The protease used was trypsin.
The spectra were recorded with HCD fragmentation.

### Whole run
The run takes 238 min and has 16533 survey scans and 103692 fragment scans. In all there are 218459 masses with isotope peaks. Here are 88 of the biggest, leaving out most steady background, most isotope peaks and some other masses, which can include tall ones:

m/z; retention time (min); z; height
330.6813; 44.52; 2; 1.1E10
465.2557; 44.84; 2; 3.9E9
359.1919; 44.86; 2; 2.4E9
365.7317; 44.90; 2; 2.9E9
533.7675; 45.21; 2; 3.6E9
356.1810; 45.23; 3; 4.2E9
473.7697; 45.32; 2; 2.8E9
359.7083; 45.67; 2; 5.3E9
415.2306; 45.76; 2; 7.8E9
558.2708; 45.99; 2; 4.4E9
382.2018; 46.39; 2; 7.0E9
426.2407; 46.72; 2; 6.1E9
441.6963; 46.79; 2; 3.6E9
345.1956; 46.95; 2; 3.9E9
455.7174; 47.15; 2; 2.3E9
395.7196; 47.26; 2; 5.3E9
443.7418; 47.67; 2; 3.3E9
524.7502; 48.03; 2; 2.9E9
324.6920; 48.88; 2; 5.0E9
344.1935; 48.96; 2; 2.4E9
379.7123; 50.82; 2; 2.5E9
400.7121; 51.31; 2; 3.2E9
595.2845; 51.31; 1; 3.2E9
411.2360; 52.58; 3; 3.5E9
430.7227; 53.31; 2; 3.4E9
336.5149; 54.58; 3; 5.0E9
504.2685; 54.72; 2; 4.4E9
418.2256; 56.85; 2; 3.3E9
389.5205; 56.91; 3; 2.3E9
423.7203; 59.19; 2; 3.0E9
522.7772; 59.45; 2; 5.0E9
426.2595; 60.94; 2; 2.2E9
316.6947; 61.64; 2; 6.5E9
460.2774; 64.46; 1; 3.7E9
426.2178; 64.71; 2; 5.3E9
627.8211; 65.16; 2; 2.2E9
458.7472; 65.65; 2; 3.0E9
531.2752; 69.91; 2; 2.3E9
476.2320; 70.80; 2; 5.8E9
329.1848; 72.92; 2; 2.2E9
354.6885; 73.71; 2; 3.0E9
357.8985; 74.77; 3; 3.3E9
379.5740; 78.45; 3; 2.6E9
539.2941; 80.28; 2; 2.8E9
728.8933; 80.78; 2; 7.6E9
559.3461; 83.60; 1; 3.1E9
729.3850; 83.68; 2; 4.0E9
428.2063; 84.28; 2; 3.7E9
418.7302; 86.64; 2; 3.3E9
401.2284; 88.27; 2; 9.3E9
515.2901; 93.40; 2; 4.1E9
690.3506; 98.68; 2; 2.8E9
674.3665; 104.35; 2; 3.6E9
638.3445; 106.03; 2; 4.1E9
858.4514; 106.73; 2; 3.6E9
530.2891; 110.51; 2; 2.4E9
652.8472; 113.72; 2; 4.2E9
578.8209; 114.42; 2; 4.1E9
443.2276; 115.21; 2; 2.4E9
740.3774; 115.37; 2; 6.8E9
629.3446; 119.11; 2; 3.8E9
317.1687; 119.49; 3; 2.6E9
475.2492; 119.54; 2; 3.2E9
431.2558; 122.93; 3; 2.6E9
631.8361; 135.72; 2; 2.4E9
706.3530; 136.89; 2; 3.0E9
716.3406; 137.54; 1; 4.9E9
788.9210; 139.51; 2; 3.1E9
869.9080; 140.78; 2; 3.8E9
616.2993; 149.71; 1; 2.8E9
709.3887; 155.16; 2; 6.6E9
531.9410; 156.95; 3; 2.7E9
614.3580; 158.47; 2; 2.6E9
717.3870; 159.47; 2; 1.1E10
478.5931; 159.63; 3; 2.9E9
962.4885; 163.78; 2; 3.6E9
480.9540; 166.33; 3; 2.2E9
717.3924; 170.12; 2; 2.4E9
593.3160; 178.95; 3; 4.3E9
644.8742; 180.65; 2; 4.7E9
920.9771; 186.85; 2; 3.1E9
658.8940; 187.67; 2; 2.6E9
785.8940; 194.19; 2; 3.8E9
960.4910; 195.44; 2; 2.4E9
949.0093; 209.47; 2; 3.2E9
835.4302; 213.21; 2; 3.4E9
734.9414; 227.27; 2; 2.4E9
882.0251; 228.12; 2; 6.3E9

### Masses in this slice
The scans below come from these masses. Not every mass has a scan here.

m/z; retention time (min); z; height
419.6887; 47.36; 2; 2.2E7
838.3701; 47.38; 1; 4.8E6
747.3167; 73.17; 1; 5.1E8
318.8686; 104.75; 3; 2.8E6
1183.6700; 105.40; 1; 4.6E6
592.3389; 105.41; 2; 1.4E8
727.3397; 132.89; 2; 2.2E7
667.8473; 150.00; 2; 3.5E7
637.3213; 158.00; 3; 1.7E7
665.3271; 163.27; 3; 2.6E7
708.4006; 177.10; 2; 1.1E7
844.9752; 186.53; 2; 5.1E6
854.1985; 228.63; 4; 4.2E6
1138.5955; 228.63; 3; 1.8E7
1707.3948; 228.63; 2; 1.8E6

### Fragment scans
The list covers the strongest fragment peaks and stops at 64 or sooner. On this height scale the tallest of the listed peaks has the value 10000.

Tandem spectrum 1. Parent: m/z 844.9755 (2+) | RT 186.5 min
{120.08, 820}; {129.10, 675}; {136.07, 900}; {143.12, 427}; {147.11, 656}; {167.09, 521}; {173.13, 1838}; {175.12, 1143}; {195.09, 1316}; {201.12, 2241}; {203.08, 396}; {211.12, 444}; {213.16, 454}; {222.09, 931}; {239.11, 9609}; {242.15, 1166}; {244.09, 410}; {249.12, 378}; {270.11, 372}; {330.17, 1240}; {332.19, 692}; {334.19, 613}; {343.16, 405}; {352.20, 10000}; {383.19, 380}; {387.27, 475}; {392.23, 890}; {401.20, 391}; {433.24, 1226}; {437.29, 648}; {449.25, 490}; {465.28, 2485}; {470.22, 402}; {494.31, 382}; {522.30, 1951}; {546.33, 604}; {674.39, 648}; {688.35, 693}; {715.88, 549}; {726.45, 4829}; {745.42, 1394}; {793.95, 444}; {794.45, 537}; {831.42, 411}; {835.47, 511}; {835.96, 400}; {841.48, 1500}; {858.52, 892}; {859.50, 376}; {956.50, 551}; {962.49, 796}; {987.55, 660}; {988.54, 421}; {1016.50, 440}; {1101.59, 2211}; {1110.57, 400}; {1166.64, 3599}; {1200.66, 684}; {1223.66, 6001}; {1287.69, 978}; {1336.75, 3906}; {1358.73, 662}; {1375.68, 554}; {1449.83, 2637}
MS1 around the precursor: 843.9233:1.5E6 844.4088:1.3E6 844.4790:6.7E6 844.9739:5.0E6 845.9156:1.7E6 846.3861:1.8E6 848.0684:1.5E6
Assignment: THLLGPLDDPIEVLR via the M+1 peak
Confidence in the match: 0.99
Ion assignments: 175.12 y1; 211.12 a2; 213.16 internal VL; 239.11 b2; 334.19 b3-H2O; 352.20 b3; 383.19 internal GPLD; 387.27 y3; 437.29 a4; 465.28 b4; 494.31 a5; 522.30 b5; 726.45 y6; 793.95 y14(2+); 794.45 y14(2+) M+1; 835.47 precursor-H2O(2+); 835.96 precursor-NH3(2+); 841.48 y7; 956.50 y8; 962.49 b9; 1166.64 y10; 1223.66 y11; 1336.75 y12; 1449.83 y13

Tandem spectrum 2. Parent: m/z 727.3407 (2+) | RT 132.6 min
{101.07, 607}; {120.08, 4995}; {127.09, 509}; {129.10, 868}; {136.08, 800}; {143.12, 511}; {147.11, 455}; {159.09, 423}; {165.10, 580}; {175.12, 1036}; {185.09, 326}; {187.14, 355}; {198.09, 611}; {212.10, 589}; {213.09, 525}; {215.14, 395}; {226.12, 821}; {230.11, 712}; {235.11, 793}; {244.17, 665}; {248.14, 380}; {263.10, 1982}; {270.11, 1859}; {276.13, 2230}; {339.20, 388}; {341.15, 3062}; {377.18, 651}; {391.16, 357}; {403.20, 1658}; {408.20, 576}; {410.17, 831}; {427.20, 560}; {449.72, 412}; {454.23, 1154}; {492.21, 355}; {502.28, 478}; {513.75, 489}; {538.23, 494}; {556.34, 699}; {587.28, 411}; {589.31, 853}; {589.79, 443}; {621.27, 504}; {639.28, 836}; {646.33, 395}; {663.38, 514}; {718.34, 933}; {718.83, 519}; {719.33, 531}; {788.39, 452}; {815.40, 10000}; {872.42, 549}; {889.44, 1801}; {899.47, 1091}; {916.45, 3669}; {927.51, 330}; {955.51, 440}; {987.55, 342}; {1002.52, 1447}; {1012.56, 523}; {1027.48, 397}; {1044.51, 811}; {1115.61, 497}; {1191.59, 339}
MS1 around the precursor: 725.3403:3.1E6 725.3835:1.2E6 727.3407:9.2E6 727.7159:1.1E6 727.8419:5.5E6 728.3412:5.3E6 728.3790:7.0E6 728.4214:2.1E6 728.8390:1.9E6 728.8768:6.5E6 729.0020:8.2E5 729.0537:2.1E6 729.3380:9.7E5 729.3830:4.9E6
Assignment: FDFQTPESVGGNR
Confidence in the match: 0.99
Ion assignments: 101.07 immonium Q; 120.08 immonium F; 175.12 y1; 212.10 internal QT-H2O; 230.11 internal QT; 235.11 a2; 248.14 internal FQ-CO; 263.10 b2; 276.13 internal FQ; 377.18 internal FQT; 391.16 internal DFQ; 403.20 y4; 408.20 y8(2+); 410.17 b3; 449.72 y9-H2O(2+); 492.21 internal DFQT; 502.28 y5; 513.75 y10-H2O(2+); 538.23 b4; 587.28 y11-H2O(2+); 589.31 y6; 621.27 b5-H2O; 639.28 b5; 718.83 precursor-NH3(2+); 719.33 precursor-NH3(2+) M+1; 815.40 y8; 916.45 y9; 1027.48 y10-NH3; 1044.51 y10; 1191.59 y11

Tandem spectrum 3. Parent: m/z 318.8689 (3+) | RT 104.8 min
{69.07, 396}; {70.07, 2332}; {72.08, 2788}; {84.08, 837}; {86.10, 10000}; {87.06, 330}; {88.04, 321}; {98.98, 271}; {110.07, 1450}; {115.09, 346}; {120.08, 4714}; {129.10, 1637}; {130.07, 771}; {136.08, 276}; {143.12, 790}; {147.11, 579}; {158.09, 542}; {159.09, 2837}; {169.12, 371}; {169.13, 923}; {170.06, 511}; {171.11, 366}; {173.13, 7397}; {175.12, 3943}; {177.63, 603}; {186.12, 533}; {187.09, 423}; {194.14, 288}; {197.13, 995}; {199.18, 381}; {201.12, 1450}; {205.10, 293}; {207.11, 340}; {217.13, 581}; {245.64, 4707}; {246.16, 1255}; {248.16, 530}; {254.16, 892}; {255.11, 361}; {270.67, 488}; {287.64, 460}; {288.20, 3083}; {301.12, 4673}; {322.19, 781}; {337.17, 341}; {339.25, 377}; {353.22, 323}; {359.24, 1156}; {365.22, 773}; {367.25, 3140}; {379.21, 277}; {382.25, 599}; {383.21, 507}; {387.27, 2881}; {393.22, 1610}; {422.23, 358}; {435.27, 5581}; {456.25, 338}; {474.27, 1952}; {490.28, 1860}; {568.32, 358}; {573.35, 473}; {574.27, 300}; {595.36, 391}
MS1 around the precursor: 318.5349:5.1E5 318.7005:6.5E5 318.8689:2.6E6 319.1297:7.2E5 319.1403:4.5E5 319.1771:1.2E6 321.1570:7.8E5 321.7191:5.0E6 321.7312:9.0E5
Assignment: RPLIDLAR via the M+1 peak
Confidence in the match: 0.99
Ion assignments: 70.07 immonium P; 86.10 immonium L/I; 88.04 immonium D; 158.09 y1-NH3; 175.12 y1; 246.16 y2; 254.16 b2; 339.25 a3; 359.24 y3; 367.25 b3; 456.25 y4-H2O; 474.27 y4; 595.36 b5

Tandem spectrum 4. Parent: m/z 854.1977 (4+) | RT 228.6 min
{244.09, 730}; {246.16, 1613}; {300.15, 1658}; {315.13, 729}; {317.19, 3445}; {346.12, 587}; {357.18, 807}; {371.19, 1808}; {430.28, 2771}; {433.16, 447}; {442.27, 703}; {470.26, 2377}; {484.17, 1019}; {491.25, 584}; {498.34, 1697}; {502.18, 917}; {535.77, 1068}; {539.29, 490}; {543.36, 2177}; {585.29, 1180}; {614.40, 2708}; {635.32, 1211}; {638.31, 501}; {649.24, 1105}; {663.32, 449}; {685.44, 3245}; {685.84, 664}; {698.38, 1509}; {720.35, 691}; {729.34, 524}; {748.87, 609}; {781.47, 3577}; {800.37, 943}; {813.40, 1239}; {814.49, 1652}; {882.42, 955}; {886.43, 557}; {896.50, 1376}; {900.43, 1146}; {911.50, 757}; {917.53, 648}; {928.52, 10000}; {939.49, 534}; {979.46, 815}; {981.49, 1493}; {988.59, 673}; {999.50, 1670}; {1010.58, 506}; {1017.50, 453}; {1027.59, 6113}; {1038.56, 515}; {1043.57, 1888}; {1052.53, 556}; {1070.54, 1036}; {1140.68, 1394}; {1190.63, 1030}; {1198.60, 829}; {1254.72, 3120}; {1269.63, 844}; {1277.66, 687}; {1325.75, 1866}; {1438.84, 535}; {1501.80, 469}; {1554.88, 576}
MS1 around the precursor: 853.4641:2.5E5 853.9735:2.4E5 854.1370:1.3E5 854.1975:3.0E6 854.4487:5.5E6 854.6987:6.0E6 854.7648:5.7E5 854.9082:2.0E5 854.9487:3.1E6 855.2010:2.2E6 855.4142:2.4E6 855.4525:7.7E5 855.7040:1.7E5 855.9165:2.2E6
Assignment: LADAVDLDSVAQATSGFAGADLANLVNEAALLAAR
Confidence in the match: 0.99
Ion assignments: 244.09 internal NE; 246.16 y2; 300.15 b3; 315.13 internal NEA; 317.19 y3; 357.18 internal ADAV; 371.19 b4; 430.28 y4; 442.27 a5; 470.26 b5; 543.36 y5; 585.29 b6; 614.40 y6; 685.44 y7; 698.38 b7; 813.40 b8; 882.42 b9-H2O; 900.43 b9; 911.50 y9-NH3; 928.52 y9; 981.49 b10-H2O; 999.50 b10; 1027.59 y10; 1052.53 b11-H2O; 1070.54 b11; 1140.68 y11; 1198.60 b12; 1254.72 y12; 1269.63 b13; 1325.75 y13; 1438.84 y14

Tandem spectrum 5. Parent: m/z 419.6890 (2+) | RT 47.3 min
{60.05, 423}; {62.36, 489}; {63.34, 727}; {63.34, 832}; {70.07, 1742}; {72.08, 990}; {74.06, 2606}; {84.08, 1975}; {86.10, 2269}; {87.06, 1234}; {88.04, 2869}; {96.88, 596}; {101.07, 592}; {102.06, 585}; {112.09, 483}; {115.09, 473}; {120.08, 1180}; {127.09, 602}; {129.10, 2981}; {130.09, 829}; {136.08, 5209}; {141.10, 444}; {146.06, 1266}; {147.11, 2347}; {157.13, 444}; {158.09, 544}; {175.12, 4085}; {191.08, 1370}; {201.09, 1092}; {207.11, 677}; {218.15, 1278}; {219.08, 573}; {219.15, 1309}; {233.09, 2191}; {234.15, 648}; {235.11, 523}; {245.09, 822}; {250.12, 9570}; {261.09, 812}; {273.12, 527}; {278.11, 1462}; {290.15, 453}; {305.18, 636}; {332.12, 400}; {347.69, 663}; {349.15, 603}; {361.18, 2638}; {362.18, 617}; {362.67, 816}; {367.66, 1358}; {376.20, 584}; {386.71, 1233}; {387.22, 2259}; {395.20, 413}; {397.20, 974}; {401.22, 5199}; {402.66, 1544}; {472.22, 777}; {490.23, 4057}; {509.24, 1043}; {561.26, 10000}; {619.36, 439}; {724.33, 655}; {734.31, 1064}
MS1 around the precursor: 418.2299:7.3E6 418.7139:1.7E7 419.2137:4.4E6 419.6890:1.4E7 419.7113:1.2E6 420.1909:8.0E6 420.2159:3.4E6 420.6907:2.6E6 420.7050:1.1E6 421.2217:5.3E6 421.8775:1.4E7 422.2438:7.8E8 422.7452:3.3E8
Assignment: NYAEADR
Confidence in the match: 0.99
Ion assignments: 87.06 a1; 88.04 immonium D; 102.06 immonium E; 112.09 immonium R-NH3; 136.08 immonium Y; 158.09 y1-NH3; 175.12 y1; 201.09 internal AE; 207.11 internal YA-CO; 235.11 internal YA; 250.12 a2; 261.09 b2-NH3; 278.11 b2; 290.15 y2; 332.12 b3-NH3; 349.15 b3; 361.18 y3; 472.22 y4-H2O; 490.23 y4; 561.26 y5

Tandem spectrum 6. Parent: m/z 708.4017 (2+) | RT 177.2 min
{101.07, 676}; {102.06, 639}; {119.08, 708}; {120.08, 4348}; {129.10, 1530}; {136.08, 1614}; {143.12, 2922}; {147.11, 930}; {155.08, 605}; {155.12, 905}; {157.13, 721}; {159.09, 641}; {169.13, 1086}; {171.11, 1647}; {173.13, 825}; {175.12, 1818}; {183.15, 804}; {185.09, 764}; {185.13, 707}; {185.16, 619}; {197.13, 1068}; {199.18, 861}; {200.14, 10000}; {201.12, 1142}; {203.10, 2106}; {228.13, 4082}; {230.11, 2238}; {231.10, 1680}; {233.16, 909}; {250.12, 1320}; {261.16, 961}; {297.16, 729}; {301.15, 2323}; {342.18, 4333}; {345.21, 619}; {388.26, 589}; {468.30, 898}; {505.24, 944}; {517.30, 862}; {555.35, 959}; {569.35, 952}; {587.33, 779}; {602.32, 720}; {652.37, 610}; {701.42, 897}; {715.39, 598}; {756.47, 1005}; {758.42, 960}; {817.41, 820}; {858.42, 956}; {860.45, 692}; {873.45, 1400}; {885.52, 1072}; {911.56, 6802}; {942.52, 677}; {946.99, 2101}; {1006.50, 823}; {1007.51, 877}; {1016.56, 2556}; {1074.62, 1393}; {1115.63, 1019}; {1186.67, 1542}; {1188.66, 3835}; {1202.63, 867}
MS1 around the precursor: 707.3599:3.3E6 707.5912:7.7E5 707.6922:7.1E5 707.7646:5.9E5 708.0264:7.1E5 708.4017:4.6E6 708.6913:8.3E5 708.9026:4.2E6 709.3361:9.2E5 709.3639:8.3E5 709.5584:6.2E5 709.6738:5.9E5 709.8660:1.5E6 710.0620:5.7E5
Assignment: (cam)-GINYPIALEGALK
Confidence in the match: 0.65
Competing matches: something unlisted - 0.35
Ion assignments: 102.06 immonium E; 129.10 y1-H2O; 136.08 immonium Y; 147.11 y1; 200.14 a2; 228.13 b2; 342.18 b3; 388.26 y4; 505.24 b4; 517.30 y5; 701.42 y7; 911.56 y9; 1074.62 y10; 1188.66 y11

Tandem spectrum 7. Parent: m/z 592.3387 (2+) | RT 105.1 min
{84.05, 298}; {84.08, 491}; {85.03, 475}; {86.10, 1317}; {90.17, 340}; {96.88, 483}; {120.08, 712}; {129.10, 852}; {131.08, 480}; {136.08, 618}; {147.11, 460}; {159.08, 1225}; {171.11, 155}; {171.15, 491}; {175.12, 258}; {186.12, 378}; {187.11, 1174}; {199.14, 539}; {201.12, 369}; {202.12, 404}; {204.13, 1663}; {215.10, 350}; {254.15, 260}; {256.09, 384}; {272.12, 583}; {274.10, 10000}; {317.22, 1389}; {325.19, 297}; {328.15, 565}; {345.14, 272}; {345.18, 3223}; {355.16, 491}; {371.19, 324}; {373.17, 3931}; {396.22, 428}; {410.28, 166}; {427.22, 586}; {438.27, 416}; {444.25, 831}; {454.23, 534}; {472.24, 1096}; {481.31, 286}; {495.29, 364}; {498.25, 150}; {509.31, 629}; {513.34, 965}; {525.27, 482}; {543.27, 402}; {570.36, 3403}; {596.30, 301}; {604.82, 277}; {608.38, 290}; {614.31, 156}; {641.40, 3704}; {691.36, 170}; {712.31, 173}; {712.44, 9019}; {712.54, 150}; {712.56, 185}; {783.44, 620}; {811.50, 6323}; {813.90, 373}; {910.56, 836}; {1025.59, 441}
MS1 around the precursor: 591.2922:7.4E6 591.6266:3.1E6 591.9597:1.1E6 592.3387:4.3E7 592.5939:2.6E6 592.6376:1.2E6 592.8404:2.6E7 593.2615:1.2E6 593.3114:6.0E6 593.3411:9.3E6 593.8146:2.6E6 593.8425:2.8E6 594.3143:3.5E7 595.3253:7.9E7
Assignment: TGDVVAAGPVLGK
Confidence in the match: 0.99
Ion assignments: 84.08 immonium K-NH3; 86.10 immonium L/I; 129.10 y1-H2O; 131.08 a2; 147.11 y1; 159.08 b2; 171.11 internal VA; 171.15 internal VV-CO; 186.12 y2-H2O; 187.11 y2-NH3; 199.14 internal VV; 204.13 y2; 215.10 internal DV; 254.15 internal GPV; 256.09 b3-H2O; 272.12 internal GDV; 274.10 b3; 317.22 y3; 325.19 internal AGPV; 345.18 a4; 355.16 b4-H2O; 371.19 internal GDVV; 373.17 b4; 454.23 b5-H2O; 472.24 b5; 513.34 y5; 525.27 b6-H2O; 543.27 b6; 570.36 y6; 596.30 b7-H2O; 614.31 b7; 641.40 y7; 712.44 y8; 811.50 y9; 910.56 y10; 1025.59 y11

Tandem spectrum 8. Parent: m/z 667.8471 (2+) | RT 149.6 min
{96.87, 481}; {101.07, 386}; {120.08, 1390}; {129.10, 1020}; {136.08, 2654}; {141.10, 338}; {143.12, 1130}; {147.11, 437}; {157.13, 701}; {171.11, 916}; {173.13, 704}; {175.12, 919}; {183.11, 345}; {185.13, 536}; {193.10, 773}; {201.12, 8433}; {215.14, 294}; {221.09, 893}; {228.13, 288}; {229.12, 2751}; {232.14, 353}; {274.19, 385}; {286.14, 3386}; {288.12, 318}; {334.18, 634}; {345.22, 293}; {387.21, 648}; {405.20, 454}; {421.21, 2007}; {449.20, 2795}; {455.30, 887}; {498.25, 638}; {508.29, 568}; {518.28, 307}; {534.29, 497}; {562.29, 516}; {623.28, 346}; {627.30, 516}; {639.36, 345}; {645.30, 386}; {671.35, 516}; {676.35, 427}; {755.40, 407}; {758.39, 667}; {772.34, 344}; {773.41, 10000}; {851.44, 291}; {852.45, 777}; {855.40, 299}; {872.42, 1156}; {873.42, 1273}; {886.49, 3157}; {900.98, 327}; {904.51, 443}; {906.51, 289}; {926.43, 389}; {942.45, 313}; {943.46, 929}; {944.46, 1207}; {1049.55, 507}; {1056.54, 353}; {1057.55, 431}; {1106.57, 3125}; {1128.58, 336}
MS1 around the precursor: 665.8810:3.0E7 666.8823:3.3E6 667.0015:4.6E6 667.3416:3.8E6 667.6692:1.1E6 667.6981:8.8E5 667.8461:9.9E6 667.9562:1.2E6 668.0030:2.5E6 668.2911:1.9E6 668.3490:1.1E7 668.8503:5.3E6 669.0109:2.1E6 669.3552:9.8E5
Assignment: DIGYLPGTLEEK
Confidence in the match: 0.99
Ion assignments: 129.10 y1-H2O; 136.08 immonium Y; 147.11 y1; 193.10 internal GY-CO; 201.12 a2; 215.14 internal TL; 221.09 internal GY; 229.12 b2; 286.14 b3; 334.18 internal IGY; 387.21 y7(2+); 405.20 y3; 421.21 a4; 449.20 b4; 498.25 internal PGTLE; 518.28 y4; 534.29 a5; 562.29 b5; 627.30 internal PGTLEE; 676.35 y6; 773.41 y7; 886.49 y8; 1049.55 y9; 1106.57 y10
Apparently also in the isolation window: AVAQGQC(cam)GVALANSYYLGR, 3+, precursor 666.67. Ions: 171.11 b2; 175.12 y1; 232.14 y2; 345.22 y3; 508.29 y4; 671.35 y5; 758.39 y6; 772.34 b8; 872.42 y7; 942.45 b10; 943.46 y8

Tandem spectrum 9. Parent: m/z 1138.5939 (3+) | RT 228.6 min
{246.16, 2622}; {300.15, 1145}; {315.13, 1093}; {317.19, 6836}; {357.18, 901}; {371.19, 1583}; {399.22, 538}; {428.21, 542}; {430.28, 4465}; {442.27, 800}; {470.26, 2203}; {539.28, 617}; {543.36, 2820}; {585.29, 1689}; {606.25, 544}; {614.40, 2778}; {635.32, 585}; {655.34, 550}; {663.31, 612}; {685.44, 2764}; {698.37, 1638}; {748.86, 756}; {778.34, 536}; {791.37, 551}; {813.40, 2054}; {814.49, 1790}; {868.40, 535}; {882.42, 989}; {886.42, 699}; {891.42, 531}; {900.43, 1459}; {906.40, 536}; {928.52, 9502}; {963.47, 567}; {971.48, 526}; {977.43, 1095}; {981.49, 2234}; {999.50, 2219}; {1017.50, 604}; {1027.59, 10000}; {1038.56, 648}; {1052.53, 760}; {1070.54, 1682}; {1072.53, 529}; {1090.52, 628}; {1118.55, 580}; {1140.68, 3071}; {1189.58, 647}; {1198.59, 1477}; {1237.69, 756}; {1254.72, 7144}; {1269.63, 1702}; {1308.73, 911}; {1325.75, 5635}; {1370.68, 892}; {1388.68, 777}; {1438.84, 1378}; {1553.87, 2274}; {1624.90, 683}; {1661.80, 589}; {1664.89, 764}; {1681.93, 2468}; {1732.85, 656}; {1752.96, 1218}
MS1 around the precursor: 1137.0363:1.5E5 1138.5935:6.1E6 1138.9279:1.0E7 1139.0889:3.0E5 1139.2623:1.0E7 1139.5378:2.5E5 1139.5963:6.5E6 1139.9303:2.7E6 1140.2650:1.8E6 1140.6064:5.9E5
The same neutral mass as scan 4, at another charge and at about the same time. Recurring here: that scan's y6, y7, y9, y10, y11, y12, y13 and y14.
Assignment: LADAVDLDSVAQATSGFAGADLANLVNEAALLAAR
Confidence in the match: 0.99
Ion assignments: 246.16 y2; 300.15 b3; 315.13 internal NEA; 317.19 y3; 357.18 internal ADAV; 371.19 b4; 399.22 internal AVDL; 430.28 y4; 442.27 a5; 470.26 b5; 543.36 y5; 585.29 b6; 614.40 y6; 685.44 y7; 698.37 b7; 813.40 b8; 882.42 b9-H2O; 900.43 b9; 928.52 y9; 981.49 b10-H2O; 999.50 b10; 1027.59 y10; 1052.53 b11-H2O; 1070.54 b11; 1140.68 y11; 1198.59 b12; 1237.69 y12-NH3; 1254.72 y12; 1269.63 b13; 1308.73 y13-NH3; 1325.75 y13; 1370.68 b14; 1438.84 y14; 1553.87 y15; 1624.90 y16; 1661.80 b17; 1664.89 y17-NH3; 1681.93 y17; 1732.85 b18; 1752.96 y18

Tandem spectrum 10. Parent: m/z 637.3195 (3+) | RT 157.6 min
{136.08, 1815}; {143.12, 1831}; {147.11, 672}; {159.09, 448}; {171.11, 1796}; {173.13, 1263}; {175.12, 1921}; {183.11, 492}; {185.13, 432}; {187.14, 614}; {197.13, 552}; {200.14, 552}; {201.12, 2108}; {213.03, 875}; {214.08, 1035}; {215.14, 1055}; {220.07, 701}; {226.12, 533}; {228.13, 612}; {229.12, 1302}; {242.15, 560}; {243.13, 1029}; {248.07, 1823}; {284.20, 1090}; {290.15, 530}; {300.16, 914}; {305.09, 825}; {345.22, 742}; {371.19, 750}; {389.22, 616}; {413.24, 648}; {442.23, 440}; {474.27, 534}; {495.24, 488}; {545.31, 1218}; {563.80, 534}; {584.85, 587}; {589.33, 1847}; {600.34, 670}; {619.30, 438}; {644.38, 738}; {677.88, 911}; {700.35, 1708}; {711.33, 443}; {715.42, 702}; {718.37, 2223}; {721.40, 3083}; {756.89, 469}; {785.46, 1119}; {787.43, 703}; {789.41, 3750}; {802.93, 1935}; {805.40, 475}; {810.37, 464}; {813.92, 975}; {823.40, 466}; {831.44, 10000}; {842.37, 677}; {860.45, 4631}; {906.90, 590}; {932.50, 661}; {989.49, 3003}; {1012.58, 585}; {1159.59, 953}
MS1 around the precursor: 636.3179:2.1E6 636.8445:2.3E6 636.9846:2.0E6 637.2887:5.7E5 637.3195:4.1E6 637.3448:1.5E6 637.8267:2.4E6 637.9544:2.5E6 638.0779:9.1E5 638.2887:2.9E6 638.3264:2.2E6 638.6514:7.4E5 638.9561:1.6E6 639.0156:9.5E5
Assignment: SC(cam)GYSWRPSIAVAEIGR via the M+1 peak
Confidence in the match: 0.99
Ion assignments: 136.08 immonium Y; 159.09 immonium W; 175.12 y1; 220.07 a2; 242.15 internal AVA; 248.07 b2; 284.20 internal IAV; 300.16 internal VAE; 305.09 b3; 345.22 y3; 371.19 internal AVAE; 413.24 internal VAEI; 474.27 y4; 545.31 y5; 584.85 y11(2+); 644.38 y6; 677.88 y12(2+); 721.40 y13(2+); 802.93 y14(2+); 831.44 y15(2+); 1012.58 y10

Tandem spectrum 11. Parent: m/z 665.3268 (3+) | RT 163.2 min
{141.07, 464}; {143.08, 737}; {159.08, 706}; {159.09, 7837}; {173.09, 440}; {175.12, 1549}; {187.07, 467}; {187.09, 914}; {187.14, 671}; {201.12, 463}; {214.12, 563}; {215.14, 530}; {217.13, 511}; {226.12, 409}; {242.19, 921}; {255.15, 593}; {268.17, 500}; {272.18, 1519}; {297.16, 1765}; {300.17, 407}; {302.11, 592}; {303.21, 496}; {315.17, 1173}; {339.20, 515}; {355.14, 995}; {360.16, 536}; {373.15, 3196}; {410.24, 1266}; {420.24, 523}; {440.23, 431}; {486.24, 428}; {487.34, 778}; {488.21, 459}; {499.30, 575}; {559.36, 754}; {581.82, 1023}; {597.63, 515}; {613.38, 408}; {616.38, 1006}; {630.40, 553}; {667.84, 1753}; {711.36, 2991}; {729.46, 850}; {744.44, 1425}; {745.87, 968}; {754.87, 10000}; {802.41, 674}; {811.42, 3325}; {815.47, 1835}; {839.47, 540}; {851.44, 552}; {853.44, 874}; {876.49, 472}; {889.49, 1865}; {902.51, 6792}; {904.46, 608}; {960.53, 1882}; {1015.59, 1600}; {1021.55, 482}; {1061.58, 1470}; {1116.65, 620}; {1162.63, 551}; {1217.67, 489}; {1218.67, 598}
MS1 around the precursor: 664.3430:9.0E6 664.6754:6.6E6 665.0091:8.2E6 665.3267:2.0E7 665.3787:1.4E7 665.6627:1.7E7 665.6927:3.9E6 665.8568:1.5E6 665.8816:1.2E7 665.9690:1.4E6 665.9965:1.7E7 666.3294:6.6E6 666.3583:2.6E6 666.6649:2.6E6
Assignment: ADWLSSGDTTAC(cam)LEALKR
Confidence in the match: 0.99
Ion assignments: 159.08 a2; 159.09 immonium W; 173.09 internal TA; 175.12 y1; 187.07 b2; 201.12 internal LS; 242.19 internal LK; 272.18 internal WL-CO; 300.17 internal WL; 302.11 internal DW; 303.21 y2; 355.14 b3-H2O; 373.15 b3; 486.24 b4; 487.34 y4; 581.82 y10(2+); 616.38 y5; 667.84 y12(2+); 711.36 y13(2+); 729.46 y6; 745.87 y14-H2O(2+); 754.87 y14(2+); 802.41 y15-H2O(2+); 811.42 y15(2+); 889.49 y7; 904.46 y16(2+); 960.53 y8; 1061.58 y9; 1162.63 y10
Apparently also in the isolation window: AAATISANASAIIR, 2+, precursor 665.38. Ions: 143.08 b2; 214.12 b3; 315.17 b4; 559.36 y5; 744.44 y7; 815.47 y8; 902.51 y9; 1015.59 y10; 1116.65 y11

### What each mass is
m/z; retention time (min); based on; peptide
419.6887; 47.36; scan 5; NYAEADR
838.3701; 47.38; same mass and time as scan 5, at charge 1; NYAEADR
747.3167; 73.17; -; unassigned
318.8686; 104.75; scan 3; RPLIDLAR via the M+1 peak
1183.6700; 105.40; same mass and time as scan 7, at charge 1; TGDVVAAGPVLGK
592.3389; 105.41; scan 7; TGDVVAAGPVLGK
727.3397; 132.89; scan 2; FDFQTPESVGGNR
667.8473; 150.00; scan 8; DIGYLPGTLEEK
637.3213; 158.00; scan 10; SC(cam)GYSWRPSIAVAEIGR via the M+1 peak
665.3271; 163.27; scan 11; ADWLSSGDTTAC(cam)LEALKR
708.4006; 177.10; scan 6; (cam)-GINYPIALEGALK (uncertain)
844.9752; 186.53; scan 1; THLLGPLDDPIEVLR via the M+1 peak
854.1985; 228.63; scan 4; LADAVDLDSVAQATSGFAGADLANLVNEAALLAAR
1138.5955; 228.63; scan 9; LADAVDLDSVAQATSGFAGADLANLVNEAALLAAR
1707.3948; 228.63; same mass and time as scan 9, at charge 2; LADAVDLDSVAQATSGFAGADLANLVNEAALLAAR